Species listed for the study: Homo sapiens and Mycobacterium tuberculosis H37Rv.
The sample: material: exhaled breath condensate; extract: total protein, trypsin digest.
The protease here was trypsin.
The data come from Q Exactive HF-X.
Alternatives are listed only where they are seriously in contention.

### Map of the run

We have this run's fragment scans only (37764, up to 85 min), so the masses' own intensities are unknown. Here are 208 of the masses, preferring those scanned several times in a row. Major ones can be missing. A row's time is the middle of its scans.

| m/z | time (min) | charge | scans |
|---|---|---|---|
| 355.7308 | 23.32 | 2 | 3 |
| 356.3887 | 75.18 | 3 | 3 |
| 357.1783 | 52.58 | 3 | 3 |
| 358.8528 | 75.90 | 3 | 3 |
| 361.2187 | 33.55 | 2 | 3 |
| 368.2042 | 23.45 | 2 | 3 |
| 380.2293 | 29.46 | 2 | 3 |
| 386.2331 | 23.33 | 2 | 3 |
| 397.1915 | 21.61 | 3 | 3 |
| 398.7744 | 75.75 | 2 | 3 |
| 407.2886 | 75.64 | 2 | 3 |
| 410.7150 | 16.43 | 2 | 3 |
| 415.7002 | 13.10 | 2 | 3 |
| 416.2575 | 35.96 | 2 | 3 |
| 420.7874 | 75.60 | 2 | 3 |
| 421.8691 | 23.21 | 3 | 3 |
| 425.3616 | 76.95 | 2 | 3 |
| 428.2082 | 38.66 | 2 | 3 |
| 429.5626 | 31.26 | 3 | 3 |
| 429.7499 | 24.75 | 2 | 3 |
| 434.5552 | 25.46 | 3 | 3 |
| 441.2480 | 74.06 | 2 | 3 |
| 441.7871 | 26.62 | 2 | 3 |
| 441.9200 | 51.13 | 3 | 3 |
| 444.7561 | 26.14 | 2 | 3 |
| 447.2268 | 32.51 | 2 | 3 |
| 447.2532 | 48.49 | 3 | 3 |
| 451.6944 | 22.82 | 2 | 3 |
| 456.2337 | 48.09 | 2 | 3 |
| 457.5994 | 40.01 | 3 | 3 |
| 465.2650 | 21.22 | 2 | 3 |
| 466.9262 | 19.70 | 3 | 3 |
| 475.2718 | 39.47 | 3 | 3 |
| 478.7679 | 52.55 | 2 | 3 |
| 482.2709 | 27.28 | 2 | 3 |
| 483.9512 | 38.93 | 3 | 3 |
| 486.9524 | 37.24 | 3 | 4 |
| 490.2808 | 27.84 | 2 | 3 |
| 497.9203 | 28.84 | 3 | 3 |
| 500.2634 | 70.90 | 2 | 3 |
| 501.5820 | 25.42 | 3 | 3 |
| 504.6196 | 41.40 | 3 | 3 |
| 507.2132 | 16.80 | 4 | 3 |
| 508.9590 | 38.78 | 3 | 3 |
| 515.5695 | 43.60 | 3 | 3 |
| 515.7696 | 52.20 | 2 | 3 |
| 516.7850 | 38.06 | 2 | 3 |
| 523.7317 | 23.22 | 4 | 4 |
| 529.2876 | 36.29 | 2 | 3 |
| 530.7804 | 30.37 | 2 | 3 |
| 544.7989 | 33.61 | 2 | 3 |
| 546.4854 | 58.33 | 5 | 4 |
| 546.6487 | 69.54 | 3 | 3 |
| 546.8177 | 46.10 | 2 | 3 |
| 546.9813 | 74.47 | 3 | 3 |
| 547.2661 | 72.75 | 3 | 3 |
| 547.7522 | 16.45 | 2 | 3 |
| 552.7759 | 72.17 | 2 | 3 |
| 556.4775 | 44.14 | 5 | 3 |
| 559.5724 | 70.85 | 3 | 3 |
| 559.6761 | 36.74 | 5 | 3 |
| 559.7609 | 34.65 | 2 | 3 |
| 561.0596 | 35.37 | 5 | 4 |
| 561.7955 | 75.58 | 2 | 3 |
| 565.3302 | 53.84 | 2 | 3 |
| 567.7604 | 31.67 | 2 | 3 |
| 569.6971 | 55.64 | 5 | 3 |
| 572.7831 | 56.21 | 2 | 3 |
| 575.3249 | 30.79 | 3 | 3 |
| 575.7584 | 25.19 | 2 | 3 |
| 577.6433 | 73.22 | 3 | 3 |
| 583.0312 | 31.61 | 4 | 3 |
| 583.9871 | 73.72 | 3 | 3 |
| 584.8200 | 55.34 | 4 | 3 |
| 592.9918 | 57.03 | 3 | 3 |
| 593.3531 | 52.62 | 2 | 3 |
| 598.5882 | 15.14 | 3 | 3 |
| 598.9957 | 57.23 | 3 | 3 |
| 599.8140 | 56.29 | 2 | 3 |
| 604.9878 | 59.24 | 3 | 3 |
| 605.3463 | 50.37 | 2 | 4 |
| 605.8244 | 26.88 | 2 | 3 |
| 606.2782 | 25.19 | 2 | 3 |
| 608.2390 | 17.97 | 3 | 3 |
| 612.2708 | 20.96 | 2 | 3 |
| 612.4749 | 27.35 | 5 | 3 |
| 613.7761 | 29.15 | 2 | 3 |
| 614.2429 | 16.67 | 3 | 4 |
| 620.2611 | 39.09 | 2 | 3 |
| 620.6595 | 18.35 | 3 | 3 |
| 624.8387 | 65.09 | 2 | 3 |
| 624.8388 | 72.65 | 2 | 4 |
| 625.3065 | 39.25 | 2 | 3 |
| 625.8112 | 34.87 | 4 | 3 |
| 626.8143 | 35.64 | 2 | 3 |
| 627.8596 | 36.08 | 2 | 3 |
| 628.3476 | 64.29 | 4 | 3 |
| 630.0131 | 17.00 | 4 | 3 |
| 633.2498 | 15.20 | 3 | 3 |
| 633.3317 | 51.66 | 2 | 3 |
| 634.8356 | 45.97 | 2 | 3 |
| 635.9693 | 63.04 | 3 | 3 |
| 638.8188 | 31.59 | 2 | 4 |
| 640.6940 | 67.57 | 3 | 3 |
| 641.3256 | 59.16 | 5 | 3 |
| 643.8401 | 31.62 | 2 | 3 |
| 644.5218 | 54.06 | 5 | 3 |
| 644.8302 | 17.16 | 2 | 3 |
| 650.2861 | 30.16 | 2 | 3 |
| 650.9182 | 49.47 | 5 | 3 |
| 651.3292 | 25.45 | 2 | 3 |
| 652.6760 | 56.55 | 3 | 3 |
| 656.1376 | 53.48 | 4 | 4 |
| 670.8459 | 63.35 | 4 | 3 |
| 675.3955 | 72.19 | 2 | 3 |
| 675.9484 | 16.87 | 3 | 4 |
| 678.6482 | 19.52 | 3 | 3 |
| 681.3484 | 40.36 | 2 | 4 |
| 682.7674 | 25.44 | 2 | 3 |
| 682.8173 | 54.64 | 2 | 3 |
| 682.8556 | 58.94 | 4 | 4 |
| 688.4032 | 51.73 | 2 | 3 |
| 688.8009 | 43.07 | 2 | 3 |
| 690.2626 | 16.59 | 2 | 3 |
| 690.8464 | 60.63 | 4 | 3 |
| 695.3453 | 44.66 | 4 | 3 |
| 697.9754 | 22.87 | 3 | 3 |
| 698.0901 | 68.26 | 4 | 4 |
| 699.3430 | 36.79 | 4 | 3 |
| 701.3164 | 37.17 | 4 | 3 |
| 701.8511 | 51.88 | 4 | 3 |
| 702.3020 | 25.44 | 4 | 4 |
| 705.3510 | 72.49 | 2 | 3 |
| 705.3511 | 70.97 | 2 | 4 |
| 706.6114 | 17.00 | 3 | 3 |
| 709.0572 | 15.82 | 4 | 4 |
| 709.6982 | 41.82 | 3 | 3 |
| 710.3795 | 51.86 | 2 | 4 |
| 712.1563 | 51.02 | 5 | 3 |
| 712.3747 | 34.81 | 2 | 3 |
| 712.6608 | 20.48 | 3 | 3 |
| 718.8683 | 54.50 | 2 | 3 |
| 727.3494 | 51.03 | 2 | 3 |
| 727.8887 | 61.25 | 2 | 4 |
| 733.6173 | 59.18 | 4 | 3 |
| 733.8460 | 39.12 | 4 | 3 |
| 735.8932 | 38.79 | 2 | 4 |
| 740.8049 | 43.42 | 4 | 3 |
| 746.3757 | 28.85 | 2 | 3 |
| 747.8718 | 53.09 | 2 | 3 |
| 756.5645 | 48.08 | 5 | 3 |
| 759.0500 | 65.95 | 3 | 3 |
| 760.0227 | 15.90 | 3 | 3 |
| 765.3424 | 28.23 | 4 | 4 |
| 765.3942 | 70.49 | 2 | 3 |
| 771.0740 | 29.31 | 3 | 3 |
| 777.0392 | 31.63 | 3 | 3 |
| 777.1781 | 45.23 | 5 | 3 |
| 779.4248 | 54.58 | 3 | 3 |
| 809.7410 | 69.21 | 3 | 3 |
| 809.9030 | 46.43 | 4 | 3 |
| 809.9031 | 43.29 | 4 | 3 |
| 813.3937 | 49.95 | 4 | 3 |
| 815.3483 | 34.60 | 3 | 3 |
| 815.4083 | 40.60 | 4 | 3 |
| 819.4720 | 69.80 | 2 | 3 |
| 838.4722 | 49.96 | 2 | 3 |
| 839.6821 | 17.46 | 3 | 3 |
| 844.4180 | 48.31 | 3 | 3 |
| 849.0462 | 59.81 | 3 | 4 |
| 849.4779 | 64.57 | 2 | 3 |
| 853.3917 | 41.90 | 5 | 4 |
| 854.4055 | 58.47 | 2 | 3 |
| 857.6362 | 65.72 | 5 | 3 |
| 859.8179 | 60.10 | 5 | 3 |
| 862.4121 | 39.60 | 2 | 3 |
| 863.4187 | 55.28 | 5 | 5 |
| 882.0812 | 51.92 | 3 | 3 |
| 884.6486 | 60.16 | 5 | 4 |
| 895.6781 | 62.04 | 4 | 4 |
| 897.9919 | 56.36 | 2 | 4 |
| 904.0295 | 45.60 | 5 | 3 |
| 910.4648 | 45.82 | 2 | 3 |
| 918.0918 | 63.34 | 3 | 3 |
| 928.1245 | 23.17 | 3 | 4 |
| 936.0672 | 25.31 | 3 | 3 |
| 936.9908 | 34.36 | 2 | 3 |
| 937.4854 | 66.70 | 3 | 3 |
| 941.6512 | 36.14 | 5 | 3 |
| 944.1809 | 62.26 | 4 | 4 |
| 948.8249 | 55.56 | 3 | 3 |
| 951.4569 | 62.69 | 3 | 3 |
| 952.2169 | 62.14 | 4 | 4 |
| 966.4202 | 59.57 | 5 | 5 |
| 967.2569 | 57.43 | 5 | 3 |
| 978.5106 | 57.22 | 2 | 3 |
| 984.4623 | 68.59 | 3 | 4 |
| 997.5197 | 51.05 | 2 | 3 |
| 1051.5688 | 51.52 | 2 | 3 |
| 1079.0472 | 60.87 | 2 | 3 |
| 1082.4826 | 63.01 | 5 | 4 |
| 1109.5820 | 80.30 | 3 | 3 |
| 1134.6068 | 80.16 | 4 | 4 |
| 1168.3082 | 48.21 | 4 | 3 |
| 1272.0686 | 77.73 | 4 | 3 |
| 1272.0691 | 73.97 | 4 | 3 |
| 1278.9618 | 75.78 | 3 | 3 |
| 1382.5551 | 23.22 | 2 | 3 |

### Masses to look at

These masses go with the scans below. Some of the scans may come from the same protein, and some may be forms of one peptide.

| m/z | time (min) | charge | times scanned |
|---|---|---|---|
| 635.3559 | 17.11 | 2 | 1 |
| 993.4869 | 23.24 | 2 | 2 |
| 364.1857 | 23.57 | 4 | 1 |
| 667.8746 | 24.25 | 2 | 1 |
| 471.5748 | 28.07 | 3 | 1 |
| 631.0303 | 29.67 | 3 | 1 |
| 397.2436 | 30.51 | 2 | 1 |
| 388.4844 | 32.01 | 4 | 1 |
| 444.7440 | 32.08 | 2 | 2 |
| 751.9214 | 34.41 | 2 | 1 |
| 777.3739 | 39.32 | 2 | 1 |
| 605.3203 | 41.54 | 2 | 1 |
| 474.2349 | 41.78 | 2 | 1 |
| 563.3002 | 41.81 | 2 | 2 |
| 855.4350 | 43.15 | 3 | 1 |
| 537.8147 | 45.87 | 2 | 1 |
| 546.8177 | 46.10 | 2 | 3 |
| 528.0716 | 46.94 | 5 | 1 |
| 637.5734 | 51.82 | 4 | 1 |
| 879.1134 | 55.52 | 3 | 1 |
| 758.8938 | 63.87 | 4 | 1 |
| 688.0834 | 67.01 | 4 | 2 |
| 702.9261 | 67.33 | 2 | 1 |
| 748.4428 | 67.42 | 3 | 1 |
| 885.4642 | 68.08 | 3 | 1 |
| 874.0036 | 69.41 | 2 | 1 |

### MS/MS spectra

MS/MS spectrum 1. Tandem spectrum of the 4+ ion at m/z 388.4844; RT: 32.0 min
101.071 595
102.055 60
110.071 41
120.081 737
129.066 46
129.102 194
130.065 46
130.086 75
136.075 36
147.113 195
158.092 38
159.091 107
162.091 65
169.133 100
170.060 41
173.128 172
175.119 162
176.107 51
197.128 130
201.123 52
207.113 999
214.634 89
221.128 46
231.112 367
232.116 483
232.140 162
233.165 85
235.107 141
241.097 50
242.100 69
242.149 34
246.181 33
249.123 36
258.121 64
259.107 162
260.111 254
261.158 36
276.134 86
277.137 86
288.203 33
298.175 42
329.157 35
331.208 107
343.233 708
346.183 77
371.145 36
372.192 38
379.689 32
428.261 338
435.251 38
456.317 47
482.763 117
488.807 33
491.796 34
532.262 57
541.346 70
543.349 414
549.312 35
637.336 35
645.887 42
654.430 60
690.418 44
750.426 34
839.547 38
Identified fragments:
mz,ion
120.081,immonium F
428.261,y4
175.119,y1
232.140,y2
331.208,y3
214.634,y4(2+)
233.165,a2
541.346,y5
654.430,y6
645.887,y11(2+)
110.071,immonium H
158.092,y1-NH3
839.547,y7
261.158,b2
488.807,y8(2+)
Suggested sequence: IFTVNHK(cam)LLPVGR (high, 85%)
Protein: Complement C3 (C3, P01024)

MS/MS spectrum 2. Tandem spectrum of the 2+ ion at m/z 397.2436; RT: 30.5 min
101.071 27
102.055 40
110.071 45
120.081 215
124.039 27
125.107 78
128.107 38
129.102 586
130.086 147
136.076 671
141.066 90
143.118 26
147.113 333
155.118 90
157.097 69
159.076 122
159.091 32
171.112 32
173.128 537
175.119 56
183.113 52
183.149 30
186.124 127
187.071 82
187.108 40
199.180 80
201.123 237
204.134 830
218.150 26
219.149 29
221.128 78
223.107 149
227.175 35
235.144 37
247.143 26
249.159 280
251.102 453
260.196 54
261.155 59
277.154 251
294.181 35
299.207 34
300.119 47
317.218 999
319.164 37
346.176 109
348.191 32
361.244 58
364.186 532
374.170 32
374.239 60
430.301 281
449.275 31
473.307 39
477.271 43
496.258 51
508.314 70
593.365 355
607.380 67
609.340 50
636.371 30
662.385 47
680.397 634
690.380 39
Identified fragments:
mz,ion
317.218,y3
204.134,y2
136.076,immonium Y
680.397,y6
129.102,y1-H2O
173.128,a2
364.186,b3
251.102,internal-SY
593.365,y5
147.113,y1
430.301,y4
249.159,internal-YI-CO
277.154,internal-YI
201.123,b2
223.107,internal-SY-CO
130.086,y1-NH3
186.124,y2-H2O
346.176,b3-H2O
199.180,internal-II-CO
183.113,b2-H2O
662.385,y6-H2O
477.271,b4
187.108,y2-NH3
227.175,internal-II
299.207,y3-H2O
171.112,internal-IG
449.275,a4
143.118,internal-IG-CO
Suggested sequence: LSYIIGK (low, 50%); else ISYIIGK (low, 50%)
Protein: Complement C3 (C3, P01024)

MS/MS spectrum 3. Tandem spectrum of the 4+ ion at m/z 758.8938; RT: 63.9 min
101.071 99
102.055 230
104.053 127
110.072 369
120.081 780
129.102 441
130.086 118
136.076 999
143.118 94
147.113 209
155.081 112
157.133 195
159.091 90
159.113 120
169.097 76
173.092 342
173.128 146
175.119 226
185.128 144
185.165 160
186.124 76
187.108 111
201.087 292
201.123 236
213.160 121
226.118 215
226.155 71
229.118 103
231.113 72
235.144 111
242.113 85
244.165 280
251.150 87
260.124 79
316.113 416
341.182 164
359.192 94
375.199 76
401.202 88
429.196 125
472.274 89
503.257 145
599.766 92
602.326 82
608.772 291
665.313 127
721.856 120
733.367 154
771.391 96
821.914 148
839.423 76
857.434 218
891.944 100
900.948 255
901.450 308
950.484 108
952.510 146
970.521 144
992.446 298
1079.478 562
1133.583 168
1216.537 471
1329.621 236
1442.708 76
Identified fragments:
mz,ion
136.076,immonium Y
1079.478,y10
1216.537,y11
316.113,b3
110.072,immonium H
173.092,a2
901.450,y17(2+) 13C
992.446,y9
201.087,b2
608.772,y11(2+)
900.948,y17(2+)
1329.621,y12
201.123,internal-SL
102.055,immonium E
175.119,y1
857.434,b8
1133.583,b10
185.165,internal-LV-CO
733.367,y6
821.914,y15(2+)
173.128,internal-SL-CO
952.510,b9-H2O
503.257,y4
970.521,b9
665.313,y12(2+)
104.053,immonium M
429.196,b4
213.160,internal-LV
159.113,internal-VS-CO
721.856,y13(2+)
187.108,internal-VS
950.484,y18(2+)
229.118,internal-DL
891.944,y17-H2O(2+)
101.071,immonium Q
771.391,y14(2+)
359.192,internal-VSAT
599.766,y11-H2O(2+)
401.202,a4
251.150,internal-LH
242.113,internal-SAT-H2O
602.326,y5
260.124,internal-SAT
375.199,y3
839.423,b8-H2O
169.097,internal-VS-H2O
1442.708,y13
Suggested sequence: AEDLVGK(cam)SLYVSATVILHSGSDMVQAER (moderate, 70%)
Protein: Complement C3 (C3, P01024), if the peptide is right

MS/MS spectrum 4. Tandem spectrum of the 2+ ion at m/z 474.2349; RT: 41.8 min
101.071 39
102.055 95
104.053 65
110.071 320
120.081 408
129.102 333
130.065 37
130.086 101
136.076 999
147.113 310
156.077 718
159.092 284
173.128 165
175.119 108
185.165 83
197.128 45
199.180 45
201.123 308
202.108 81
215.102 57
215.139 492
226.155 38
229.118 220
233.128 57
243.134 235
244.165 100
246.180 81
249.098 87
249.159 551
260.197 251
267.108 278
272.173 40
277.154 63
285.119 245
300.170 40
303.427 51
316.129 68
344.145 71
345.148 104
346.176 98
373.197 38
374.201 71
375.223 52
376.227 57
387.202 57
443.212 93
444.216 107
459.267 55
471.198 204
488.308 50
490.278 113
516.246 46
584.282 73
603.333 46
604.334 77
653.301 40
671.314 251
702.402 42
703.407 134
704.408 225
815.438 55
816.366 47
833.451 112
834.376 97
Identified fragments:
mz,ion
136.076,immonium Y
156.077,y1
249.159,a2
110.071,immonium H
201.123,internal-SL
159.092,immonium W
267.108,y2-H2O
671.314,y5
285.119,y2
471.198,y3
173.128,internal-SL-CO
346.176,b3-H2O
834.376,y6
102.055,immonium E
584.282,y4
316.129,internal-WE
277.154,b2
387.202,internal-SLW
816.366,y6-H2O
516.246,internal-SLWE
300.170,internal-LW
653.301,y5-H2O
272.173,internal-LW-CO
Suggested sequence: IYSLWEH (very high, 99%)
Protein: Apolipoprotein B-100 (APOB, P04114)

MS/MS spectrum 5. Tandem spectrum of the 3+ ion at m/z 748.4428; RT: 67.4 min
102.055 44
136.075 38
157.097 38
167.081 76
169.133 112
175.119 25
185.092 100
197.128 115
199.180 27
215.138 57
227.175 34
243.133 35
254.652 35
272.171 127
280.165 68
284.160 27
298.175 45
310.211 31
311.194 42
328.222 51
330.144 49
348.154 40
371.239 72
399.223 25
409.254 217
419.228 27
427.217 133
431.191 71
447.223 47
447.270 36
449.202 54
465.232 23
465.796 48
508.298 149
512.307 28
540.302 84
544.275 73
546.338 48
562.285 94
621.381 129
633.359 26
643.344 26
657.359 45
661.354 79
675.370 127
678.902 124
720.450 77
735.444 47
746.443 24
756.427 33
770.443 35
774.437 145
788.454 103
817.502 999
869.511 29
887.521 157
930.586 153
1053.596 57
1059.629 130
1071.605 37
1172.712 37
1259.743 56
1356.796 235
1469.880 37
Identified fragments:
mz,ion
817.502,y7
1356.796,y12
409.254,y7(2+)
887.521,b8
930.586,y8
508.298,y4
774.437,b7
427.217,internal-PSLE
1059.629,y9
621.381,y5
272.171,y2
675.370,internal-PSYTLI
678.902,y12(2+)
197.128,b2
169.133,a2
185.092,internal-PS
562.285,internal-PSYTL
540.302,internal-PSLEL
661.354,b6
720.450,y6
167.081,internal-PS-H2O
371.239,y3
280.165,internal-LPS-H2O
215.138,internal-TL
1053.596,b10-H2O
1259.743,y11
449.202,internal-PSYT
328.222,internal-TLI
330.144,internal-PSY-H2O
546.338,internal-PVLHV
465.796,y8(2+)
735.444,y13(2+)
447.223,b4
298.175,internal-LPS
102.055,immonium E
311.194,y5(2+)
348.154,internal-PSY
157.097,internal-PS-CO
136.075,immonium Y
1469.880,y13
1071.605,b10
1172.712,y10
447.270,internal-PVLH
243.133,internal-LE
254.652,y4(2+)
227.175,internal-LI
756.427,b7-H2O
310.211,internal-LPV
869.511,b8-H2O
284.160,b3
419.228,a4
199.180,internal-LI-CO
643.344,b6-H2O
633.359,a6
175.119,y1
746.443,a7
465.232,internal-SYTL
Suggested sequence: VPSYTLILPSLELPVLHVPR (very high, 99%)
Protein: Apolipoprotein B-100 (APOB, P04114)

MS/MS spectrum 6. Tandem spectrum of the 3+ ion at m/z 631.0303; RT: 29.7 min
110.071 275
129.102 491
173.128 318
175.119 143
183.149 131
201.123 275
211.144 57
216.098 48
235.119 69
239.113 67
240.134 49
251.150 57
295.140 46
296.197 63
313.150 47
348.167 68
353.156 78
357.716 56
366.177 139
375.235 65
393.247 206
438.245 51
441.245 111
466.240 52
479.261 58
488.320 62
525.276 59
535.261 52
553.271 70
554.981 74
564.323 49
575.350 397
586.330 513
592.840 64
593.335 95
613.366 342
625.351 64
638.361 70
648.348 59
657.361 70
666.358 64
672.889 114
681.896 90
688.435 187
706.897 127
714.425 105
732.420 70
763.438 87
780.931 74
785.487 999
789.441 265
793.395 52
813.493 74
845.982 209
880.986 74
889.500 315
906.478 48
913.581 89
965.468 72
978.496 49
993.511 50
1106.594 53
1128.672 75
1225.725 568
Identified fragments:
mz,ion
785.487,y7
1225.725,y11
575.350,y5
613.366,y11(2+)
173.128,a2
889.500,y16(2+)
201.123,b2
110.071,immonium H
789.441,y14(2+)
845.982,y15(2+)
393.247,y7(2+)
688.435,y6
175.119,y1
183.149,internal-PL-CO
672.889,y12-H2O(2+)
441.245,internal-PSQK
593.335,y16(3+)
681.896,y12(2+)
913.581,y8
353.156,internal-NTH
1128.672,y10
880.986,y16-NH3(2+)
780.931,y14-NH3(2+)
638.361,a6
732.420,y13(2+)
235.119,internal-HP
239.113,internal-TH
375.235,y3
625.351,precursor-NH3(3+)
666.358,b6
296.197,b3-H2O
488.320,y4
648.348,b6-H2O
211.144,internal-PL
1106.594,b10
466.240,internal-INTH
978.496,b9
564.323,y15(3+)
216.098,internal-NT
313.150,internal-PSQ
295.140,internal-PSQ-H2O
Suggested sequence: LSINTHPSQKPLSITVR (very high, 99%)
Protein: Complement C3 (C3, P01024)

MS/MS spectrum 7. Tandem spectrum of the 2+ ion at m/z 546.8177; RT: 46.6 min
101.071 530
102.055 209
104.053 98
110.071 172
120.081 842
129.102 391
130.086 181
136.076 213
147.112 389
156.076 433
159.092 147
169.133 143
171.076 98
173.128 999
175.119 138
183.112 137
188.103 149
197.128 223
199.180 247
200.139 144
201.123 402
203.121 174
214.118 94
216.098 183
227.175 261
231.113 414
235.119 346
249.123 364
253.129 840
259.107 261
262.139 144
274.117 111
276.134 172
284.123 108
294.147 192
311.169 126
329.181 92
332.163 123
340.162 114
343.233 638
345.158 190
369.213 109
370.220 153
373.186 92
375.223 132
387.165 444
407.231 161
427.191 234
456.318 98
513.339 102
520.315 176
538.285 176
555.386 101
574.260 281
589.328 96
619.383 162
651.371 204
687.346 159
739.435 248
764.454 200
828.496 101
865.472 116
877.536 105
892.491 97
Identified fragments:
mz,ion
129.102,y1-H2O
147.112,y1
136.076,immonium Y
651.371,y5
764.454,y6
216.098,b2
130.086,y1-NH3
538.285,y4
188.103,a2
262.139,y2
375.223,y3
311.169,b3-H2O
877.536,y7
329.181,b3
Suggested sequence: NTLIIYLDK (very high, 99%)
Protein: Complement C3 (C3, P01024)
Likely co-fragmented peptide: TVMVNIENPEGIPVK [z=3] - b2 201.123, b3 332.163, y3 343.233, y4 456.318, y5 513.339, y7 739.435

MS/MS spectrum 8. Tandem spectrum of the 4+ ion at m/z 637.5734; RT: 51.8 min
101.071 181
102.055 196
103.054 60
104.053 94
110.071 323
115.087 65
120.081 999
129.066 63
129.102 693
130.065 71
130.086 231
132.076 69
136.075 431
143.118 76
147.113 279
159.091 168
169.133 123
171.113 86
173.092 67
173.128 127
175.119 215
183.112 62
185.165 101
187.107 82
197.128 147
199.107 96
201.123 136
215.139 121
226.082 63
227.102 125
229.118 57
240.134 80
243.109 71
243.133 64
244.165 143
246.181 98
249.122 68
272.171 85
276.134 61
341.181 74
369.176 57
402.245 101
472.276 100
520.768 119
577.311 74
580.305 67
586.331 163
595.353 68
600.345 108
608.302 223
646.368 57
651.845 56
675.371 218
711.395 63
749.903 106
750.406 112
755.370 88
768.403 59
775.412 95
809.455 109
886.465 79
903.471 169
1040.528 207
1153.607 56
Identified fragments:
mz,ion
120.081,immonium F
110.071,immonium H
608.302,b6
675.371,y12(2+)
175.119,y1
1040.528,y9
102.055,immonium E
101.071,immonium Q
903.471,y8
520.768,y9(2+)
402.245,y4
775.412,y7
104.053,immonium M
755.370,b7
240.134,b2
341.181,internal-KPD
577.311,y10(2+)
580.305,a6
768.403,y14(2+)
369.176,internal-PDGV
646.368,y6
1153.607,y10
Suggested sequence: (pyro)-QKPDGVFQEDAPVIHQEMIGGLR (very high, 99%)
Protein: Complement C3 (C3, P01024)

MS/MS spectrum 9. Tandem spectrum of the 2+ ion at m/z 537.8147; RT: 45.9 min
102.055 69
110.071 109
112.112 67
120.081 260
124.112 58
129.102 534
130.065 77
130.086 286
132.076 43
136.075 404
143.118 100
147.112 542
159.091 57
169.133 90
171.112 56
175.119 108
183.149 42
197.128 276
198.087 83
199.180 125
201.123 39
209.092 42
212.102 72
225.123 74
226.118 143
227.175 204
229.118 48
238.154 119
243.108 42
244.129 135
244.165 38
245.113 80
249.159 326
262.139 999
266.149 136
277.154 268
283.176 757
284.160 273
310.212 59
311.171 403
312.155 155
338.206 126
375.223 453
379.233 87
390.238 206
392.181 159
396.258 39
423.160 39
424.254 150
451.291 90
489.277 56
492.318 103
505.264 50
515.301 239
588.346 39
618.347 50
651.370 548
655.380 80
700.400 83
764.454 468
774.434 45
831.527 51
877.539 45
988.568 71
Against scan 7, this peptide measures about 18.01 Da lighter. Shared peaks include scan 7's y1, y2, y3, y5, y6 and y7. Moved by the same mass: scan 7's b2 to 198.087, b3 to 311.171.
Identified fragments:
mz,ion
262.139,y2
283.176,a3
651.370,y5
147.112,y1
129.102,y1-H2O
764.454,y6
375.223,y3
136.075,immonium Y
311.171,b3
249.159,internal-IY-CO
130.086,y1-NH3
197.128,internal-T(-h2o)L
277.154,internal-IY
390.238,internal-IIY
227.175,internal-LI
392.181,internal-YLD
424.254,b4
244.129,y2-H2O
199.180,internal-LI-CO
169.133,internal-T(-h2o)L-CO
198.087,b2
700.400,b6
245.113,y2-NH3
310.212,internal-T(-h2o)LI
505.264,internal-IYLD
229.118,internal-LD
877.539,y7
201.123,internal-LD-CO
396.258,a4
Suggested sequence: NT(-h2o)LIIYLDK (high, 90%)
Protein: Complement C3 (C3, P01024)

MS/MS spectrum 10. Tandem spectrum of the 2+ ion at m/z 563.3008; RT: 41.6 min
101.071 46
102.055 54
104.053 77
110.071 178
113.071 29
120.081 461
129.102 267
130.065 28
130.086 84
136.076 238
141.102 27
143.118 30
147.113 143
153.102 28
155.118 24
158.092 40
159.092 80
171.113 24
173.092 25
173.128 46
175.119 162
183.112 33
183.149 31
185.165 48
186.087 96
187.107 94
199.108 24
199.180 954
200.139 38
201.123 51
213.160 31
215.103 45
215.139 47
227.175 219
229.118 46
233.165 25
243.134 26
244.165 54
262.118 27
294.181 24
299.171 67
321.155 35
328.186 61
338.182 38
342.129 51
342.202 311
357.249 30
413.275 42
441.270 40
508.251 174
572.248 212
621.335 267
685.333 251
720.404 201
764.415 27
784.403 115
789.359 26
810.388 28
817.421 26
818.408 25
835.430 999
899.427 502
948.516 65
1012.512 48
Identified fragments:
mz,ion
835.430,y7-CH4SO
199.180,a2
899.427,y7
342.202,b3
621.335,y5-CH4SO
685.333,y5
136.076,immonium Y
227.175,b2
572.248,y4
720.404,y6-CH4SO
508.251,y4-CH4SO
175.119,y1
784.403,y6
187.107,internal-DV-CO
104.053,immonium M
948.516,y8-CH4SO
328.186,internal-IDV
201.123,internal-IS
1012.512,y8
185.165,internal-VI-CO
229.118,internal-ID
173.128,internal-IS-CO
215.103,internal-DV
413.275,a4
158.092,y1-NH3
441.270,b4
338.182,y2
321.155,y2-NH3
183.112,internal-IS-H2O
213.160,internal-VI
Suggested sequence: LIDVISM(ox)YR (very high, 99%)
Protein: Apolipoprotein B-100 (APOB, P04114)

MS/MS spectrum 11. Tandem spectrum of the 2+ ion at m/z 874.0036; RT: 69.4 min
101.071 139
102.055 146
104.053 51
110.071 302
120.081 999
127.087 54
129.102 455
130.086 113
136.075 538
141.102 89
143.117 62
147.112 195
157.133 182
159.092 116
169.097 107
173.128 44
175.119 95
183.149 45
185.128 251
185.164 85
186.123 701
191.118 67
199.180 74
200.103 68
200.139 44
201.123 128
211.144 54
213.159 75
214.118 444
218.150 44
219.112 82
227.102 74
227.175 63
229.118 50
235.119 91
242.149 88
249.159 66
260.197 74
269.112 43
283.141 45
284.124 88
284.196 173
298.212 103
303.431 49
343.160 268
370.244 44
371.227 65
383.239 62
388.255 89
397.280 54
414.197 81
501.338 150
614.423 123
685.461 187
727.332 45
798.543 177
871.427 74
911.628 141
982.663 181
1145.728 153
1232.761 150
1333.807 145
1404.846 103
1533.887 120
Identified fragments:
mz,ion
186.123,a2
136.075,immonium Y
129.102,y1-H2O
214.118,b2
343.160,b3
185.128,internal-AL
147.112,y1
685.461,y6
157.133,internal-AL-CO
982.663,y9
798.543,y7
1145.728,y10
1232.761,y11
501.338,y4
102.055,immonium E
1333.807,y12
911.628,y8
101.071,immonium Q
201.123,internal-VE-CO
614.423,y5
1533.887,y14
130.086,y1-NH3
1404.846,y13
298.212,internal-ALL
388.255,y3
242.149,internal-LQ
414.197,b4
260.197,y2
199.180,internal-LL-CO
371.227,y3-NH3
227.175,internal-LL
229.118,internal-VE
370.244,y3-H2O
Suggested sequence: NVEATSYALLALLQLK (very high, 99%)
Protein: Complement C3 (C3, P01024)

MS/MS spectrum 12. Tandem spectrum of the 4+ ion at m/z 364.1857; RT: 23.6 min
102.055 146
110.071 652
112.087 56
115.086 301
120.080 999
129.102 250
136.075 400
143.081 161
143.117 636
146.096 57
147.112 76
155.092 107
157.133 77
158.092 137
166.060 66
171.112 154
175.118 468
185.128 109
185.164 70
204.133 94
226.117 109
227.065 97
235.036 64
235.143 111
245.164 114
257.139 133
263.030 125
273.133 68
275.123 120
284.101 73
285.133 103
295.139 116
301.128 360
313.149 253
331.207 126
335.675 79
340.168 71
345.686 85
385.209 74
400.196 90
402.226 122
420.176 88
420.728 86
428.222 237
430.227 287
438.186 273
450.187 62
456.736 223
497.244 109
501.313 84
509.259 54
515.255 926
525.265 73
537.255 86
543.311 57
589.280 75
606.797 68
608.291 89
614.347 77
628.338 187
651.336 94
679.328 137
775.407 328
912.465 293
Identified fragments:
mz,ion
120.080,immonium F
515.255,y5
110.071,immonium H
143.117,internal-AV-CO
175.118,y1
136.075,immonium Y
301.128,internal-YH
775.407,y7
115.086,a2
912.465,y8
438.186,internal-YHH
428.222,y4
456.736,y8(2+)
628.338,y6
143.081,b2
171.112,internal-AV
158.092,y1-NH3
679.328,b6
257.139,internal-HF-CO
331.207,y3
275.123,internal-HH
497.244,y5-H2O
285.133,internal-HF
651.336,a6
400.196,internal-VYH
537.255,internal-VYHH
525.265,y9(2+)
340.168,b6(2+)
273.133,internal-YH-CO
606.797,y10(2+)
112.087,immonium R-NH3
Suggested sequence: AAVYHHFISD(-h2o)GVR (high, 85%); else AAVYHHFIS(-h2o)DGVR (very low, 5%)
Protein: Complement C3 (C3, P01024)

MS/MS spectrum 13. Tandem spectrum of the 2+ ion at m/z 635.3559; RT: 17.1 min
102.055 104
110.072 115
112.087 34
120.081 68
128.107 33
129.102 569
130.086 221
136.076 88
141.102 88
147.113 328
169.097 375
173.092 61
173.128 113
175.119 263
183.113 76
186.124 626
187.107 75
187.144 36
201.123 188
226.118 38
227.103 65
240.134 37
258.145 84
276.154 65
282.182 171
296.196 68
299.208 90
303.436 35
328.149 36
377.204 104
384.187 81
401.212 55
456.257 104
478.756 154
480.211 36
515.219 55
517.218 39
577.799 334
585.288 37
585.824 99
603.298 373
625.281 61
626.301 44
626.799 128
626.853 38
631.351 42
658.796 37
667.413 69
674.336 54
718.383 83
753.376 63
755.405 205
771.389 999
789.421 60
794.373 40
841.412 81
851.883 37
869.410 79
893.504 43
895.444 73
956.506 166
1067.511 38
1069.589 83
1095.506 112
Identified fragments:
mz,ion
771.389,y7
129.102,y1-H2O
169.097,internal-PA
603.298,y5
147.113,y1
130.086,y1-NH3
201.123,b2
956.506,y8
478.756,y8(2+)
173.128,a2
102.055,immonium E
377.204,y3
585.824,y10(2+)
299.208,internal-IK(cam)
141.102,internal-PA-CO
258.145,y2-H2O
1069.589,y9
183.113,b2-H2O
667.413,b6
296.196,b3-H2O
227.103,internal-PE
276.154,y2
753.376,y7-H2O
625.281,internal-PAPETE
674.336,y6
893.504,b8
585.288,y5-H2O
328.149,internal-PET
Suggested sequence: VTIK(cam)PAPETEK (high, 90%)
Protein: Complement C3 (C3, P01024)

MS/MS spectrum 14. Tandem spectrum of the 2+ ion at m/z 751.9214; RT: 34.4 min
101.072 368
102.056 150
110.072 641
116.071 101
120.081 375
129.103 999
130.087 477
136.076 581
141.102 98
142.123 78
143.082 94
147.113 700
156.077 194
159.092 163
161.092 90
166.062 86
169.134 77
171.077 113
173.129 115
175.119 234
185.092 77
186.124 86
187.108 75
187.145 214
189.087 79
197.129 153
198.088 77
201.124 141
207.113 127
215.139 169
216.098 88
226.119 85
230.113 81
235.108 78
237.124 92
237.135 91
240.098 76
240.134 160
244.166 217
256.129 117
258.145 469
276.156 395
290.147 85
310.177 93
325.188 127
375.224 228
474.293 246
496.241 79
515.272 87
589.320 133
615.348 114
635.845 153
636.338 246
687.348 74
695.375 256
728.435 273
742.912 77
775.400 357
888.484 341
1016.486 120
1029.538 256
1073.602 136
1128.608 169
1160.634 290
Identified fragments:
mz,ion
129.103,y1-H2O
147.113,y1
130.087,y1-NH3
258.145,y2-H2O
276.156,y2
101.072,immonium Q
775.400,y6
888.484,y7
1160.634,y9
728.435,b6
695.375,y11(2+)
1029.538,b8
636.338,y10-NH3(2+)
474.293,y4
375.224,y3
187.145,a2
215.139,b2
1128.608,b9
159.092,immonium W
197.129,b2-H2O
635.845,y10-H2O(2+)
102.056,immonium E
1073.602,y8
589.320,y5
325.188,b3-H2O
615.348,b5
216.098,internal-QS
515.272,b8(2+)
230.113,internal-TQ
742.912,precursor-H2O(2+)
198.088,internal-QS-H2O
Suggested sequence: LTQSK(cam)IWDVVEK (high, 90%)
Protein: Complement C3 (C3, P01024)

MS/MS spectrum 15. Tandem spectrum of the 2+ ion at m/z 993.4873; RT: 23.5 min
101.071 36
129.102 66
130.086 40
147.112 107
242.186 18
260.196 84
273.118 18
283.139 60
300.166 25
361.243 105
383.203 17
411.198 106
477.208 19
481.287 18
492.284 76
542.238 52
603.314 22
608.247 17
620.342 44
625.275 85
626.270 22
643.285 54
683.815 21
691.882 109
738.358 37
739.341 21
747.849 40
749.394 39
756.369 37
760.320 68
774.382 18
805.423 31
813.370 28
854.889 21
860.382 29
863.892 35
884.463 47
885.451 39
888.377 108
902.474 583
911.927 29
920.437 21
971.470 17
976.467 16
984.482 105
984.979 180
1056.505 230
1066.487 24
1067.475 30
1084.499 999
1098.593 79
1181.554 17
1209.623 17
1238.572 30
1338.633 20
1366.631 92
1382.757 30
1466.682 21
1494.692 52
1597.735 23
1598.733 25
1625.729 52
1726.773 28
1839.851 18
Identified fragments:
mz,ion
1084.499,b10
902.474,y8
1056.505,a10
984.979,precursor-NH3(2+)
691.882,y12(2+)
888.377,b8
147.112,y1
411.198,internal-PGQQ
984.482,precursor-H2O(2+)
361.243,y3
1366.631,b13
260.196,y2
1098.593,y10
492.284,y4
760.320,b7
129.102,y1-H2O
283.139,internal-PGQ
643.285,internal-PGQQMT
1625.729,b15
1494.692,b14
542.238,internal-PGQQM
884.463,y8-H2O
620.342,y5
130.086,y1-NH3
747.849,b14(2+)
749.394,y13(2+)
885.451,y8-NH3
101.071,immonium Q
863.892,b16(2+)
805.423,y7
1238.572,b12
1382.757,y12
1067.475,b10-NH3
860.382,a8
911.927,b17-NH3(2+)
1726.773,b16
813.370,b15(2+)
1598.733,a15 13C
1066.487,b10-H2O
1597.735,a15
603.314,y5-NH3
854.889,b16-H2O(2+)
683.815,b13(2+)
739.341,b14-NH3(2+)
920.437,b17(2+)
1338.633,a13
481.287,internal-RQPV
1839.851,b17
273.118,b3
242.186,y2-H2O
1209.623,y11-NH3
1181.554,b11
Suggested sequence: SGQSEDRQPVPGQQMTLK (very high, 99%)
Protein: Complement C3 (C3, P01024)

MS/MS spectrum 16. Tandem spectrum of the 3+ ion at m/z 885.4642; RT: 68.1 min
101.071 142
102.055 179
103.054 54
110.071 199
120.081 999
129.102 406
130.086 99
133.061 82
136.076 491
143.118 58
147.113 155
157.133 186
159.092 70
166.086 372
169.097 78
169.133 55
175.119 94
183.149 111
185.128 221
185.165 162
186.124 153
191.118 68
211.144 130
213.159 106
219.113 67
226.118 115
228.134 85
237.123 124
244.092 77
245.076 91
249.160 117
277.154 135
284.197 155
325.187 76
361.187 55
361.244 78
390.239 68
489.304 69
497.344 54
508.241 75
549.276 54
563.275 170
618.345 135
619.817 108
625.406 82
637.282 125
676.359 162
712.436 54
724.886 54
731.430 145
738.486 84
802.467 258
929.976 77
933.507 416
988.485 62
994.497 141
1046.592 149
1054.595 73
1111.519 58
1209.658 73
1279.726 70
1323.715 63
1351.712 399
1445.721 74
Identified fragments:
mz,ion
120.081,immonium F
136.076,immonium Y
933.507,y8
129.102,y1-H2O
802.467,y7
185.128,internal-AI
157.133,internal-AI-CO
102.055,immonium E
185.165,a2
147.113,y1
1046.592,y9
731.430,y6
101.071,immonium Q
618.345,y5
277.154,internal-YI
249.160,internal-YI-CO
213.159,b2
130.086,y1-NH3
245.076,internal-DE
228.134,internal-VQ
738.486,b6
625.406,b5
361.244,y3
1445.721,b12
1209.658,y10
1054.595,b9
489.304,y4
497.344,b4
Suggested sequence: LVK(cam)VQLSNDFDEYIMAIEQTIK (moderate, 75%)
Protein: Complement C3 (C3, P01024), if the peptide is right

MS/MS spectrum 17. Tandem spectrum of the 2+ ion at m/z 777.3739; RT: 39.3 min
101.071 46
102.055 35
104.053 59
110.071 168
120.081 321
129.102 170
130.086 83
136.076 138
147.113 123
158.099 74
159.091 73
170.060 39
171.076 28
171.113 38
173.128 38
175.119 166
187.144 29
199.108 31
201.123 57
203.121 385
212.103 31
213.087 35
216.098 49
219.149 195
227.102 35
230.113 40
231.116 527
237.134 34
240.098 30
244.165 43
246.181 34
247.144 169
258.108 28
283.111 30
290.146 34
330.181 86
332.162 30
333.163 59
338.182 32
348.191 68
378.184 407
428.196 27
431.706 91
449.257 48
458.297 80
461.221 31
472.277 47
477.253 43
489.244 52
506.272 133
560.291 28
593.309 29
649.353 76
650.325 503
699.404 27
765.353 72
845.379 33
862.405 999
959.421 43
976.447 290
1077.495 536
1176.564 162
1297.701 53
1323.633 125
Identified fragments:
mz,ion
862.405,y8
1077.495,y10
231.116,b2
650.325,y6
378.184,b3
203.121,a2
120.081,immonium F
976.447,y9
219.149,internal-VF-CO
247.144,internal-VF
175.119,y1
1176.564,y11
136.076,immonium Y
506.272,y4
1323.633,y12
431.706,y8(2+)
330.181,internal-FVT-H2O
765.353,y7
348.191,internal-FVT
104.053,immonium M
201.123,internal-VT
489.244,y4-NH3
216.098,internal-TN
449.257,a4
959.421,y9-NH3
477.253,b4
173.128,internal-VT-CO
213.087,internal-PD
845.379,y8-NH3
338.182,y2
212.103,internal-NP
332.162,internal-PAY
593.309,y5
560.291,b5-H2O
Suggested sequence: MVFVTNPDGSPAYR (very high, 99%)
Protein: Complement C3 (C3, P01024)

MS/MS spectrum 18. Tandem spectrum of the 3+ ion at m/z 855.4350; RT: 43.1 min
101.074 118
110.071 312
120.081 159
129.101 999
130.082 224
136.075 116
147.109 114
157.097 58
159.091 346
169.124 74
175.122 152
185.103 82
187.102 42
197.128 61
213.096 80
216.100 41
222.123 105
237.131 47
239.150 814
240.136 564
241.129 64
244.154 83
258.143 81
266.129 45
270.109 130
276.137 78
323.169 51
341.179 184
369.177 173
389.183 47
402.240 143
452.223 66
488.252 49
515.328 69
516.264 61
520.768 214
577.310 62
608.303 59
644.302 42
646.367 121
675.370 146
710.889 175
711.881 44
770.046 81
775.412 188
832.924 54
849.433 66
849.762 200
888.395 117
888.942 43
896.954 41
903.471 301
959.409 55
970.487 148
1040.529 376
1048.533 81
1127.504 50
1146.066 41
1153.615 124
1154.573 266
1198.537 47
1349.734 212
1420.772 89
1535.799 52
Against scan 8, the neutral mass is about 17.02 Da heavier. The peaks in common include that scan's y6, y7, y8, y9, y9(2+), y10, y10(2+) and y12(2+).
Identified fragments:
mz,ion
129.101,internal-GV-CO
239.150,b2-H2O
240.136,b2-NH3
1040.529,y9
110.071,immonium H
903.471,y8
1154.573,y21(2+)
520.768,y9(2+)
1349.734,y12
849.762,precursor-NH3(3+)
775.412,y7
341.179,internal-KPD
710.889,y13(2+)
369.177,internal-PDGV
120.081,b2-H2O(2+)
175.122,y1
970.487,y17(2+)
675.370,y12(2+)
270.109,internal-PDG
1153.615,y10
646.367,y6
1420.772,y13
770.046,y21(3+)
1048.533,y19(2+)
515.328,y5
849.433,precursor-H2O(3+)
577.310,y10(2+)
197.128,internal-PV
608.303,b6-NH3
157.097,internal-GV
832.924,y15(2+)
1535.799,y14
1127.504,b10-NH3
1198.537,b11-NH3
644.302,internal-PDGVFQ
896.954,y16(2+)
1146.066,y21-NH3(2+)
Suggested sequence: QKPDGVFQEDAPVIHQEMIGGLR (very high, 99%)
Protein: Complement C3 (C3, P01024)

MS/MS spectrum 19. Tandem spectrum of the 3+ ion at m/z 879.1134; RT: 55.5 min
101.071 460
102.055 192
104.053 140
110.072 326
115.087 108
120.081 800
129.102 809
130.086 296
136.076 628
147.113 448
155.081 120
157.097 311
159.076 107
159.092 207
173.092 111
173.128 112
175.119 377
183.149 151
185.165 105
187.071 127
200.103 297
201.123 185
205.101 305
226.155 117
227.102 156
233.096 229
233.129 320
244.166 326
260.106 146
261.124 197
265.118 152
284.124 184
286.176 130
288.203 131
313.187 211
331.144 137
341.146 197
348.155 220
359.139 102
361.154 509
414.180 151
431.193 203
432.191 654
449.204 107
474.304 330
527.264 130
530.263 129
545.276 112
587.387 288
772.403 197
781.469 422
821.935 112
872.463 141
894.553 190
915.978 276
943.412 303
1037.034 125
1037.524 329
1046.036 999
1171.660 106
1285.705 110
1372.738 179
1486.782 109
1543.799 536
Identified fragments:
mz,ion
1046.036,y18(2+)
129.102,internal-VG-CO
432.191,b4
136.076,immonium Y
1543.799,y13
361.154,b3
101.071,immonium Q
781.469,y6
175.119,y1
474.304,y4
1037.524,y18-NH3(2+)
110.072,immonium H
233.129,internal-PY-CO
157.097,internal-VG
205.101,a2
200.103,internal-QA
587.387,y5
915.978,y16(2+)
233.096,b2
348.155,internal-PYS
313.187,internal-QAL
261.124,internal-PY
772.403,y13(2+)
894.553,y7
201.123,internal-TV
1372.738,y11
414.180,b4-H2O
260.106,internal-MQ
872.463,y15(2+)
104.053,immonium M
331.144,internal-MQA
288.203,y2
527.264,b5-H2O
1037.034,y18-H2O(2+)
545.276,b5
821.935,y14(2+)
173.128,internal-TV-CO
1285.705,y10
1486.782,y12
449.204,internal-PYST
1171.660,y9
Suggested sequence: TMQALPYSTVGNSNNYLH(cam)LSVLR (high, 90%)
Protein: Complement C3 (C3, P01024)

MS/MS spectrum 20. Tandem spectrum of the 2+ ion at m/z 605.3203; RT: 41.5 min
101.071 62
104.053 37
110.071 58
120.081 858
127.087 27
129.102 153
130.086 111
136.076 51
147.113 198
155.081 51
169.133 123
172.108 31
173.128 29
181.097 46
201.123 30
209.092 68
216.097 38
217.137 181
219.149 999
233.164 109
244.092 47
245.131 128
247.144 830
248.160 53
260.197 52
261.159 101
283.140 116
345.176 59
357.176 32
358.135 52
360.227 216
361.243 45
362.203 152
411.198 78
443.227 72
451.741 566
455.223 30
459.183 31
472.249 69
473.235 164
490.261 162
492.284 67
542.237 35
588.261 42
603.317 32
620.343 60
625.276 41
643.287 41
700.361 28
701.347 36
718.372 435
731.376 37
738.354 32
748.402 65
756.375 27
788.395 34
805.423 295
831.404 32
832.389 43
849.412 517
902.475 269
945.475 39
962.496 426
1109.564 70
Against scan 15, the neutral mass is about 776.33 Da lighter. Recurring here: that scan's y1, y2, y3, y4, y5, y7 and y8.
Identified fragments:
mz,ion
451.741,y8(2+)
805.423,y7
902.475,y8
147.113,y1
129.102,y1-H2O
283.140,internal-PGQ
130.086,y1-NH3
411.198,internal-PGQQ
443.227,y8-NH3(2+)
209.092,b2
492.284,y4
748.402,y6
101.071,immonium Q
620.343,y5
260.197,y2
181.097,a2
361.243,y3
643.287,internal-PGQQMT
104.053,immonium M
731.376,y6-NH3
542.237,internal-PGQQM
788.395,y7-NH3
603.317,y5-NH3
Suggested sequence: (pyro)-QPVPGQQMTLK (very high, 99%)
Protein: Complement C3 (C3, P01024)

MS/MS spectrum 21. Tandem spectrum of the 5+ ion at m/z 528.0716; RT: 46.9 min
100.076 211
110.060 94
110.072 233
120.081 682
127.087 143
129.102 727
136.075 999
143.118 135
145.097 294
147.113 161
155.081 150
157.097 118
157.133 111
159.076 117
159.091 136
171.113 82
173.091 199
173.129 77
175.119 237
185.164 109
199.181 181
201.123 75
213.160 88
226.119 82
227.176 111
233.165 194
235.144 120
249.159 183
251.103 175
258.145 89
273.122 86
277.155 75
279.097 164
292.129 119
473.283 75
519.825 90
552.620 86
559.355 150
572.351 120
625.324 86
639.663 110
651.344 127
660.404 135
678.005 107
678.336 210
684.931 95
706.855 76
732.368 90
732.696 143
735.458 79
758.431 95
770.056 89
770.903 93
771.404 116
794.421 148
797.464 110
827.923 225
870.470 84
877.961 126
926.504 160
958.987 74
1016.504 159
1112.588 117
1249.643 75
Identified fragments:
mz,ion
136.075,immonium Y
129.102,internal-GV-CO
145.097,a2
175.119,y1
110.072,immonium H
827.923,y13(2+)
678.336,y16(3+) 13C
173.091,b2
249.159,internal-LY-CO
251.103,internal-YD-CO
279.097,internal-YD
926.504,y8
1016.504,y16(2+)
155.081,b2-H2O
559.355,y5
159.091,immonium W
143.118,internal-GL-CO
660.404,y6
157.097,internal-GV
1112.588,y9
159.076,internal-TG
771.404,y12(2+) 13C
639.663,y15(3+)
797.464,y7
185.164,internal-VL-CO
678.005,y16(3+)
770.903,y12(2+)
258.145,internal-TGV
770.056,y18(3+)
213.160,internal-VL
625.324,y10(2+)
171.113,internal-GL
706.855,y11(2+)
277.155,internal-LY
1249.643,y10
958.987,y15(2+)
Suggested sequence: ATGVLYDYVNKYHWEHTGLTLR (very high, 99%)
Protein: Apolipoprotein B-100 (APOB, P04114)

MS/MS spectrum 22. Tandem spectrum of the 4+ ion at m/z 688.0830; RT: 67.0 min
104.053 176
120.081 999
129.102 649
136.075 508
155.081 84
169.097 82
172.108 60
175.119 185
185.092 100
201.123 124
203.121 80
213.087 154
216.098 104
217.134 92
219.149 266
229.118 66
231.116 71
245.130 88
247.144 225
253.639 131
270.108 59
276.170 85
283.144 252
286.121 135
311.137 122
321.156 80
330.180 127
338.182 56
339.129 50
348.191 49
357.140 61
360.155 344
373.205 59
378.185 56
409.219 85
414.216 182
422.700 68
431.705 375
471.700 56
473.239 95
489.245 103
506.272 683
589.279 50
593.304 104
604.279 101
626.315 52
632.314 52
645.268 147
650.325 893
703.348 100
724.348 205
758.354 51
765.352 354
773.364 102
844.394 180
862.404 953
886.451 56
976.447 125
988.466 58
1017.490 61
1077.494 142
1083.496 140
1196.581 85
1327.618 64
Against scan 17, the neutral mass is about 1195.57 Da heavier. Recurring here: that scan's y2, y4, y6, y7, y8, y8(2+), y9 and y10.
Identified fragments:
mz,ion
120.081,immonium F
862.404,y8
650.325,y6
506.272,y4
136.075,immonium Y
431.705,y8(2+)
765.352,y7
360.155,internal-PFD
219.149,internal-VF-CO
283.144,a2
247.144,internal-VF
724.348,b6
175.119,y1
414.216,internal-KPGM
844.394,y8-H2O
104.053,immonium M
213.087,internal-PD
645.268,internal-PGMPFD
1077.494,y10
1083.496,b9
286.121,internal-PGM
253.639,y4(2+)
330.180,internal-FVT-H2O
976.447,y9
201.123,internal-VT
311.137,b2
216.098,internal-TN
593.304,b5
489.245,y4-NH3
604.279,internal-PFDLM
703.348,internal-PFDLMV
185.092,internal-SP
473.239,internal-PFDL
217.134,internal-PF-CO
245.130,internal-PF
276.170,internal-FK
1196.581,b10
409.219,y3
155.081,internal-PG
169.097,internal-PA
321.156,y2-NH3
203.121,internal-MV-CO
231.116,internal-MV
422.700,y8-H2O(2+)
229.118,internal-DL
1327.618,b11
357.140,internal-PDGS
270.108,internal-PDG
338.182,y2
378.185,internal-MVF
632.314,y6-H2O
348.191,internal-FVT
Suggested sequence: YFKPGMPFDLMVFVTNPDGSPAYR (very high, 99%)
Protein: Complement C3 (C3, P01024)

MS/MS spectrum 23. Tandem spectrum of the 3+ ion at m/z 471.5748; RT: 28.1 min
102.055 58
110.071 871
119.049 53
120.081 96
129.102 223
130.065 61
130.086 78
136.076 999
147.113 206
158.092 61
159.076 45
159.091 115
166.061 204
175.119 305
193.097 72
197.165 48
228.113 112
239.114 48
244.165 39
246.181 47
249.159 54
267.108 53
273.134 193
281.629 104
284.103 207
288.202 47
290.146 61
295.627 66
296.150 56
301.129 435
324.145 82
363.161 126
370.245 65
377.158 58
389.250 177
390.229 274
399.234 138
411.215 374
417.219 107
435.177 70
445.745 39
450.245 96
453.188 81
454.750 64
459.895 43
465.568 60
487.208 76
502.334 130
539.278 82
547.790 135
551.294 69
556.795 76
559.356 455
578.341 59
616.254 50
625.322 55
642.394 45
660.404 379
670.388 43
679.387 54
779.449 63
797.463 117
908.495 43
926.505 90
Compared with scan 21, the neutral mass is about 1223.62 Da lighter. Shared peaks include scan 21's y1, y5, y6, y7, y8 and y10(2+).
Identified fragments:
mz,ion
136.076,immonium Y
110.071,immonium H
559.356,y5
301.129,b2
660.404,y6
175.119,y1
390.229,y7-H2O(2+)
273.134,a2
389.250,y3
399.234,y7(2+)
547.790,y9-H2O(2+)
502.334,y4
797.463,y7
159.091,immonium W
417.219,y10(3+)
926.505,y8
324.145,internal-HW
453.188,internal-HWE
556.795,y9(2+)
487.208,b3
435.177,internal-HWE-H2O
454.750,y8-H2O(2+)
779.449,y7-H2O
158.092,y1-NH3
465.568,precursor-H2O(3+)
377.158,b5(2+)
102.055,immonium E
296.150,internal-HW-CO
625.322,y10(2+)
267.108,internal-EH
616.254,b4
239.114,internal-HT
288.202,y2
642.394,y6-H2O
159.076,internal-TG
908.495,y8-H2O
Suggested sequence: YHWEHTGLTLR (very high, 99%)
Protein: Apolipoprotein B-100 (APOB, P04114)

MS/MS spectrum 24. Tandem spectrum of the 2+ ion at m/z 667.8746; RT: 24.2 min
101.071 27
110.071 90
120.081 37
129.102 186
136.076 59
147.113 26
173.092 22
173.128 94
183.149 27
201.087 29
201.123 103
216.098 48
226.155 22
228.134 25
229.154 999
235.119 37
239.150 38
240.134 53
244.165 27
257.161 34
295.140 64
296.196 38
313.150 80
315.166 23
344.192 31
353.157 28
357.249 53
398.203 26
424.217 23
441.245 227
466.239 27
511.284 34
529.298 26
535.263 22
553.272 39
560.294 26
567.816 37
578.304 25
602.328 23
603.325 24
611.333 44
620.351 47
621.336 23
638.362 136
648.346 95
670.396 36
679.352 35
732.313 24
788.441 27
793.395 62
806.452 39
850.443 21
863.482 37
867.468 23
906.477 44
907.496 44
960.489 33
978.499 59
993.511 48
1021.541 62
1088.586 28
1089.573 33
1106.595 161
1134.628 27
Against scan 6, the neutral mass is about 556.33 Da lighter. Recurring here: scan 6's b2, b9 and b10. Shifted by that mass, divided by the ion's charge: scan 6's y7 to 229.154 (y2 here), y8 to 357.249 (y3 here), y15(2+) to 567.816 (y10(2+) here), y16(2+) to 611.333 (y11(2+) here).
Identified fragments:
mz,ion
229.154,y2
441.245,internal-PSQK
1106.595,b10
201.123,b2
648.346,b6-H2O
173.128,a2
110.071,immonium H
313.150,internal-PSQ
295.140,internal-PSQ-H2O
1021.541,y9
978.499,b9
357.249,y3
216.098,internal-NT
611.333,y11(2+)
907.496,y8
806.452,y7
296.196,b3-H2O
235.119,internal-HP
567.816,y10(2+)
257.161,internal-QK
960.489,b9-H2O
1089.573,b10-NH3
344.192,internal-SQK
1088.586,b10-H2O
353.157,internal-NTH
101.071,immonium Q
788.441,y7-H2O
1134.628,y10
466.239,internal-INTH
529.298,b5
228.134,internal-IN
602.328,b11(2+)
315.166,internal-SIN
226.155,internal-KP
850.443,b8
Suggested sequence: LSINTHPSQKPL (very high, 99%)
Protein: Complement C3 (C3, P01024)

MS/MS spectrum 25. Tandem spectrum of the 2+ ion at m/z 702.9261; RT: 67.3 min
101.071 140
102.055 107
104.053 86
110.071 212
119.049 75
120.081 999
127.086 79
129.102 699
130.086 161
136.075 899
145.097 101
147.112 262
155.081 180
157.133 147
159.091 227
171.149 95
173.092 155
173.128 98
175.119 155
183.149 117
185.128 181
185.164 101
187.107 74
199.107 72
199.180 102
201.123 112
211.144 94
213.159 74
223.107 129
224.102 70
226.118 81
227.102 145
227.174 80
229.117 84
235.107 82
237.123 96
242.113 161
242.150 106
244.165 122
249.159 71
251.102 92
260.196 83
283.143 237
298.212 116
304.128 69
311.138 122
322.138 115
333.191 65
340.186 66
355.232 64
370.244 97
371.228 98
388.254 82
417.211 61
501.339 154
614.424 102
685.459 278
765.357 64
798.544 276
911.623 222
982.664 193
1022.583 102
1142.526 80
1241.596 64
Relative to scan 11, this peptide measures about 342.15 Da lighter. Shared peaks include scan 11's y2, y3, y4, y5, y6, y7, y8 and y9.
Identified fragments:
mz,ion
136.075,immonium Y
129.102,y1-H2O
685.459,y6
798.544,y7
147.112,y1
911.623,y8
982.664,y9
155.081,b2-H2O
130.086,y1-NH3
242.113,b3-H2O
173.092,b2
501.339,y4
101.071,immonium Q
298.212,internal-ALL
322.138,internal-SYA
614.424,y5
145.097,a2
371.228,y3-NH3
370.244,y3-H2O
260.196,y2
388.254,y3
304.128,internal-SYA-H2O
355.232,internal-LLQ
Suggested sequence: ATSYALLALLQLK (very high, 99%)
Protein: Complement C3 (C3, P01024)

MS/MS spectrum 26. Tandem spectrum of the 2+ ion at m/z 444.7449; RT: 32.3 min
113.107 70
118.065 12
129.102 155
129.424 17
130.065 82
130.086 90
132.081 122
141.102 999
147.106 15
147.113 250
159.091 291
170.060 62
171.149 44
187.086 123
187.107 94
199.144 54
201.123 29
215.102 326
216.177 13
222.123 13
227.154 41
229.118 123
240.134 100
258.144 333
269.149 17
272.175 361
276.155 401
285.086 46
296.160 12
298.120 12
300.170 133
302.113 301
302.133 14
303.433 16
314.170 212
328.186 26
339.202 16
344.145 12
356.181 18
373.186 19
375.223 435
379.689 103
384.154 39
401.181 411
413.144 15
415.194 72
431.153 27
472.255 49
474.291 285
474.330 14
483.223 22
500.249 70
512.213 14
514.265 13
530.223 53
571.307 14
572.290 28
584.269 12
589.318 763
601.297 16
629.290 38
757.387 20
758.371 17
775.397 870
Against scan 14, the neutral mass is about 614.35 Da lighter. Recurring here: scan 14's y1, y2, y3, y4, y5 and y6. Shifted by that mass: scan 14's b8 to 415.194 (b3 here), b9 to 514.265 (b4 here).
Identified fragments:
mz,ion
775.397,y6
589.318,y5
375.223,y3
401.181,internal-WDV
276.155,y2
272.175,a2
258.144,y2-H2O
215.102,internal-DV
302.113,internal-WD
159.091,immonium W
474.291,y4
147.113,y1
314.170,internal-DVV
129.102,y1-H2O
300.170,b2
229.118,internal-VE
379.689,y6-NH3(2+)
187.107,internal-DV-CO
130.086,y1-NH3
415.194,b3
500.249,internal-WDVV
199.144,internal-VV
171.149,internal-VV-CO
201.123,internal-VE-CO
572.290,y5-NH3
328.186,internal-VVE
757.387,y6-H2O
758.371,y6-NH3
571.307,y5-H2O
514.265,b4
Suggested sequence: IWDVVEK (very high, 99%)
Protein: Complement C3 (C3, P01024)

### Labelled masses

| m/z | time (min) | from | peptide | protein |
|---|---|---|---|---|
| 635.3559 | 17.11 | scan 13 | VTIK(cam)PAPETEK | C3 |
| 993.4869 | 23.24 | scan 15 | SGQSEDRQPVPGQQMTLK | C3 |
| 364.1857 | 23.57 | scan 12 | AAVYHHFISD(-h2o)GVR (site uncertain) | C3 |
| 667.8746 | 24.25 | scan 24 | LSINTHPSQKPL | C3 |
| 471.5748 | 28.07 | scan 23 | YHWEHTGLTLR | APOB |
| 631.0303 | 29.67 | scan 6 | LSINTHPSQKPLSITVR | C3 |
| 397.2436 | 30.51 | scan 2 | LSYIIGK (I or L uncertain) | C3 |
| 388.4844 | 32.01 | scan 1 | IFTVNHK(cam)LLPVGR | C3 |
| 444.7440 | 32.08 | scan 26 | IWDVVEK | C3 |
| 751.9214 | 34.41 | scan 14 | LTQSK(cam)IWDVVEK | C3 |
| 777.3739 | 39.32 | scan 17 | MVFVTNPDGSPAYR | C3 |
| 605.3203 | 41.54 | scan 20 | (pyro)-QPVPGQQMTLK | C3 |
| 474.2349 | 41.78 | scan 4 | IYSLWEH | APOB |
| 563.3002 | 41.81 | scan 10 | LIDVISM(ox)YR | APOB |
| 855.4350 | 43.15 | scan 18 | QKPDGVFQEDAPVIHQEMIGGLR | C3 |
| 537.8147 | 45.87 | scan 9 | NT(-h2o)LIIYLDK | C3 |
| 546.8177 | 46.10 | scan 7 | NTLIIYLDK | C3 |
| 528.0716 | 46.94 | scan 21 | ATGVLYDYVNKYHWEHTGLTLR | APOB |
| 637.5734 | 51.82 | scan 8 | (pyro)-QKPDGVFQEDAPVIHQEMIGGLR | C3 |
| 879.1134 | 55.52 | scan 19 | TMQALPYSTVGNSNNYLH(cam)LSVLR | C3 |
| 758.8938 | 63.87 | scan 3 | AEDLVGK(cam)SLYVSATVILHSGSDMVQAER (uncertain) | C3, if the peptide is right |
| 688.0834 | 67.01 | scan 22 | YFKPGMPFDLMVFVTNPDGSPAYR | C3 |
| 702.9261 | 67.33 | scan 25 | ATSYALLALLQLK | C3 |
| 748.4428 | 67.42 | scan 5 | VPSYTLILPSLELPVLHVPR | APOB |
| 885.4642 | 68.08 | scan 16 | LVK(cam)VQLSNDFDEYIMAIEQTIK (uncertain) | C3, if the peptide is right |
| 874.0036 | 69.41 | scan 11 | NVEATSYALLALLQLK | C3 |

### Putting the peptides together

- Scans 1, 2, 6, 7, 8, 9, 11, 12, 13, 14, 15, 17, 18, 19, 20, 22, 24, 25 and 26: 17 peptides of Complement C3 (C3, P01024). These scans cover residues 149-161, 363-386, 409-425, 440-462, 567-584, 611-622, 914-926, 1112-1134, 1229-1244, 1365-1375, 1442-1450 and 1618-1624 of its 1663 residues. Scans 3 and 16 may belong here too.
- Scans 4, 5, 10, 21 and 23: 5 peptides of Apolipoprotein B-100 (APOB, P04114). These scans cover residues 3292-3311, 3559-3565, 4077-4098 and 4262-4270 of its 4563 residues.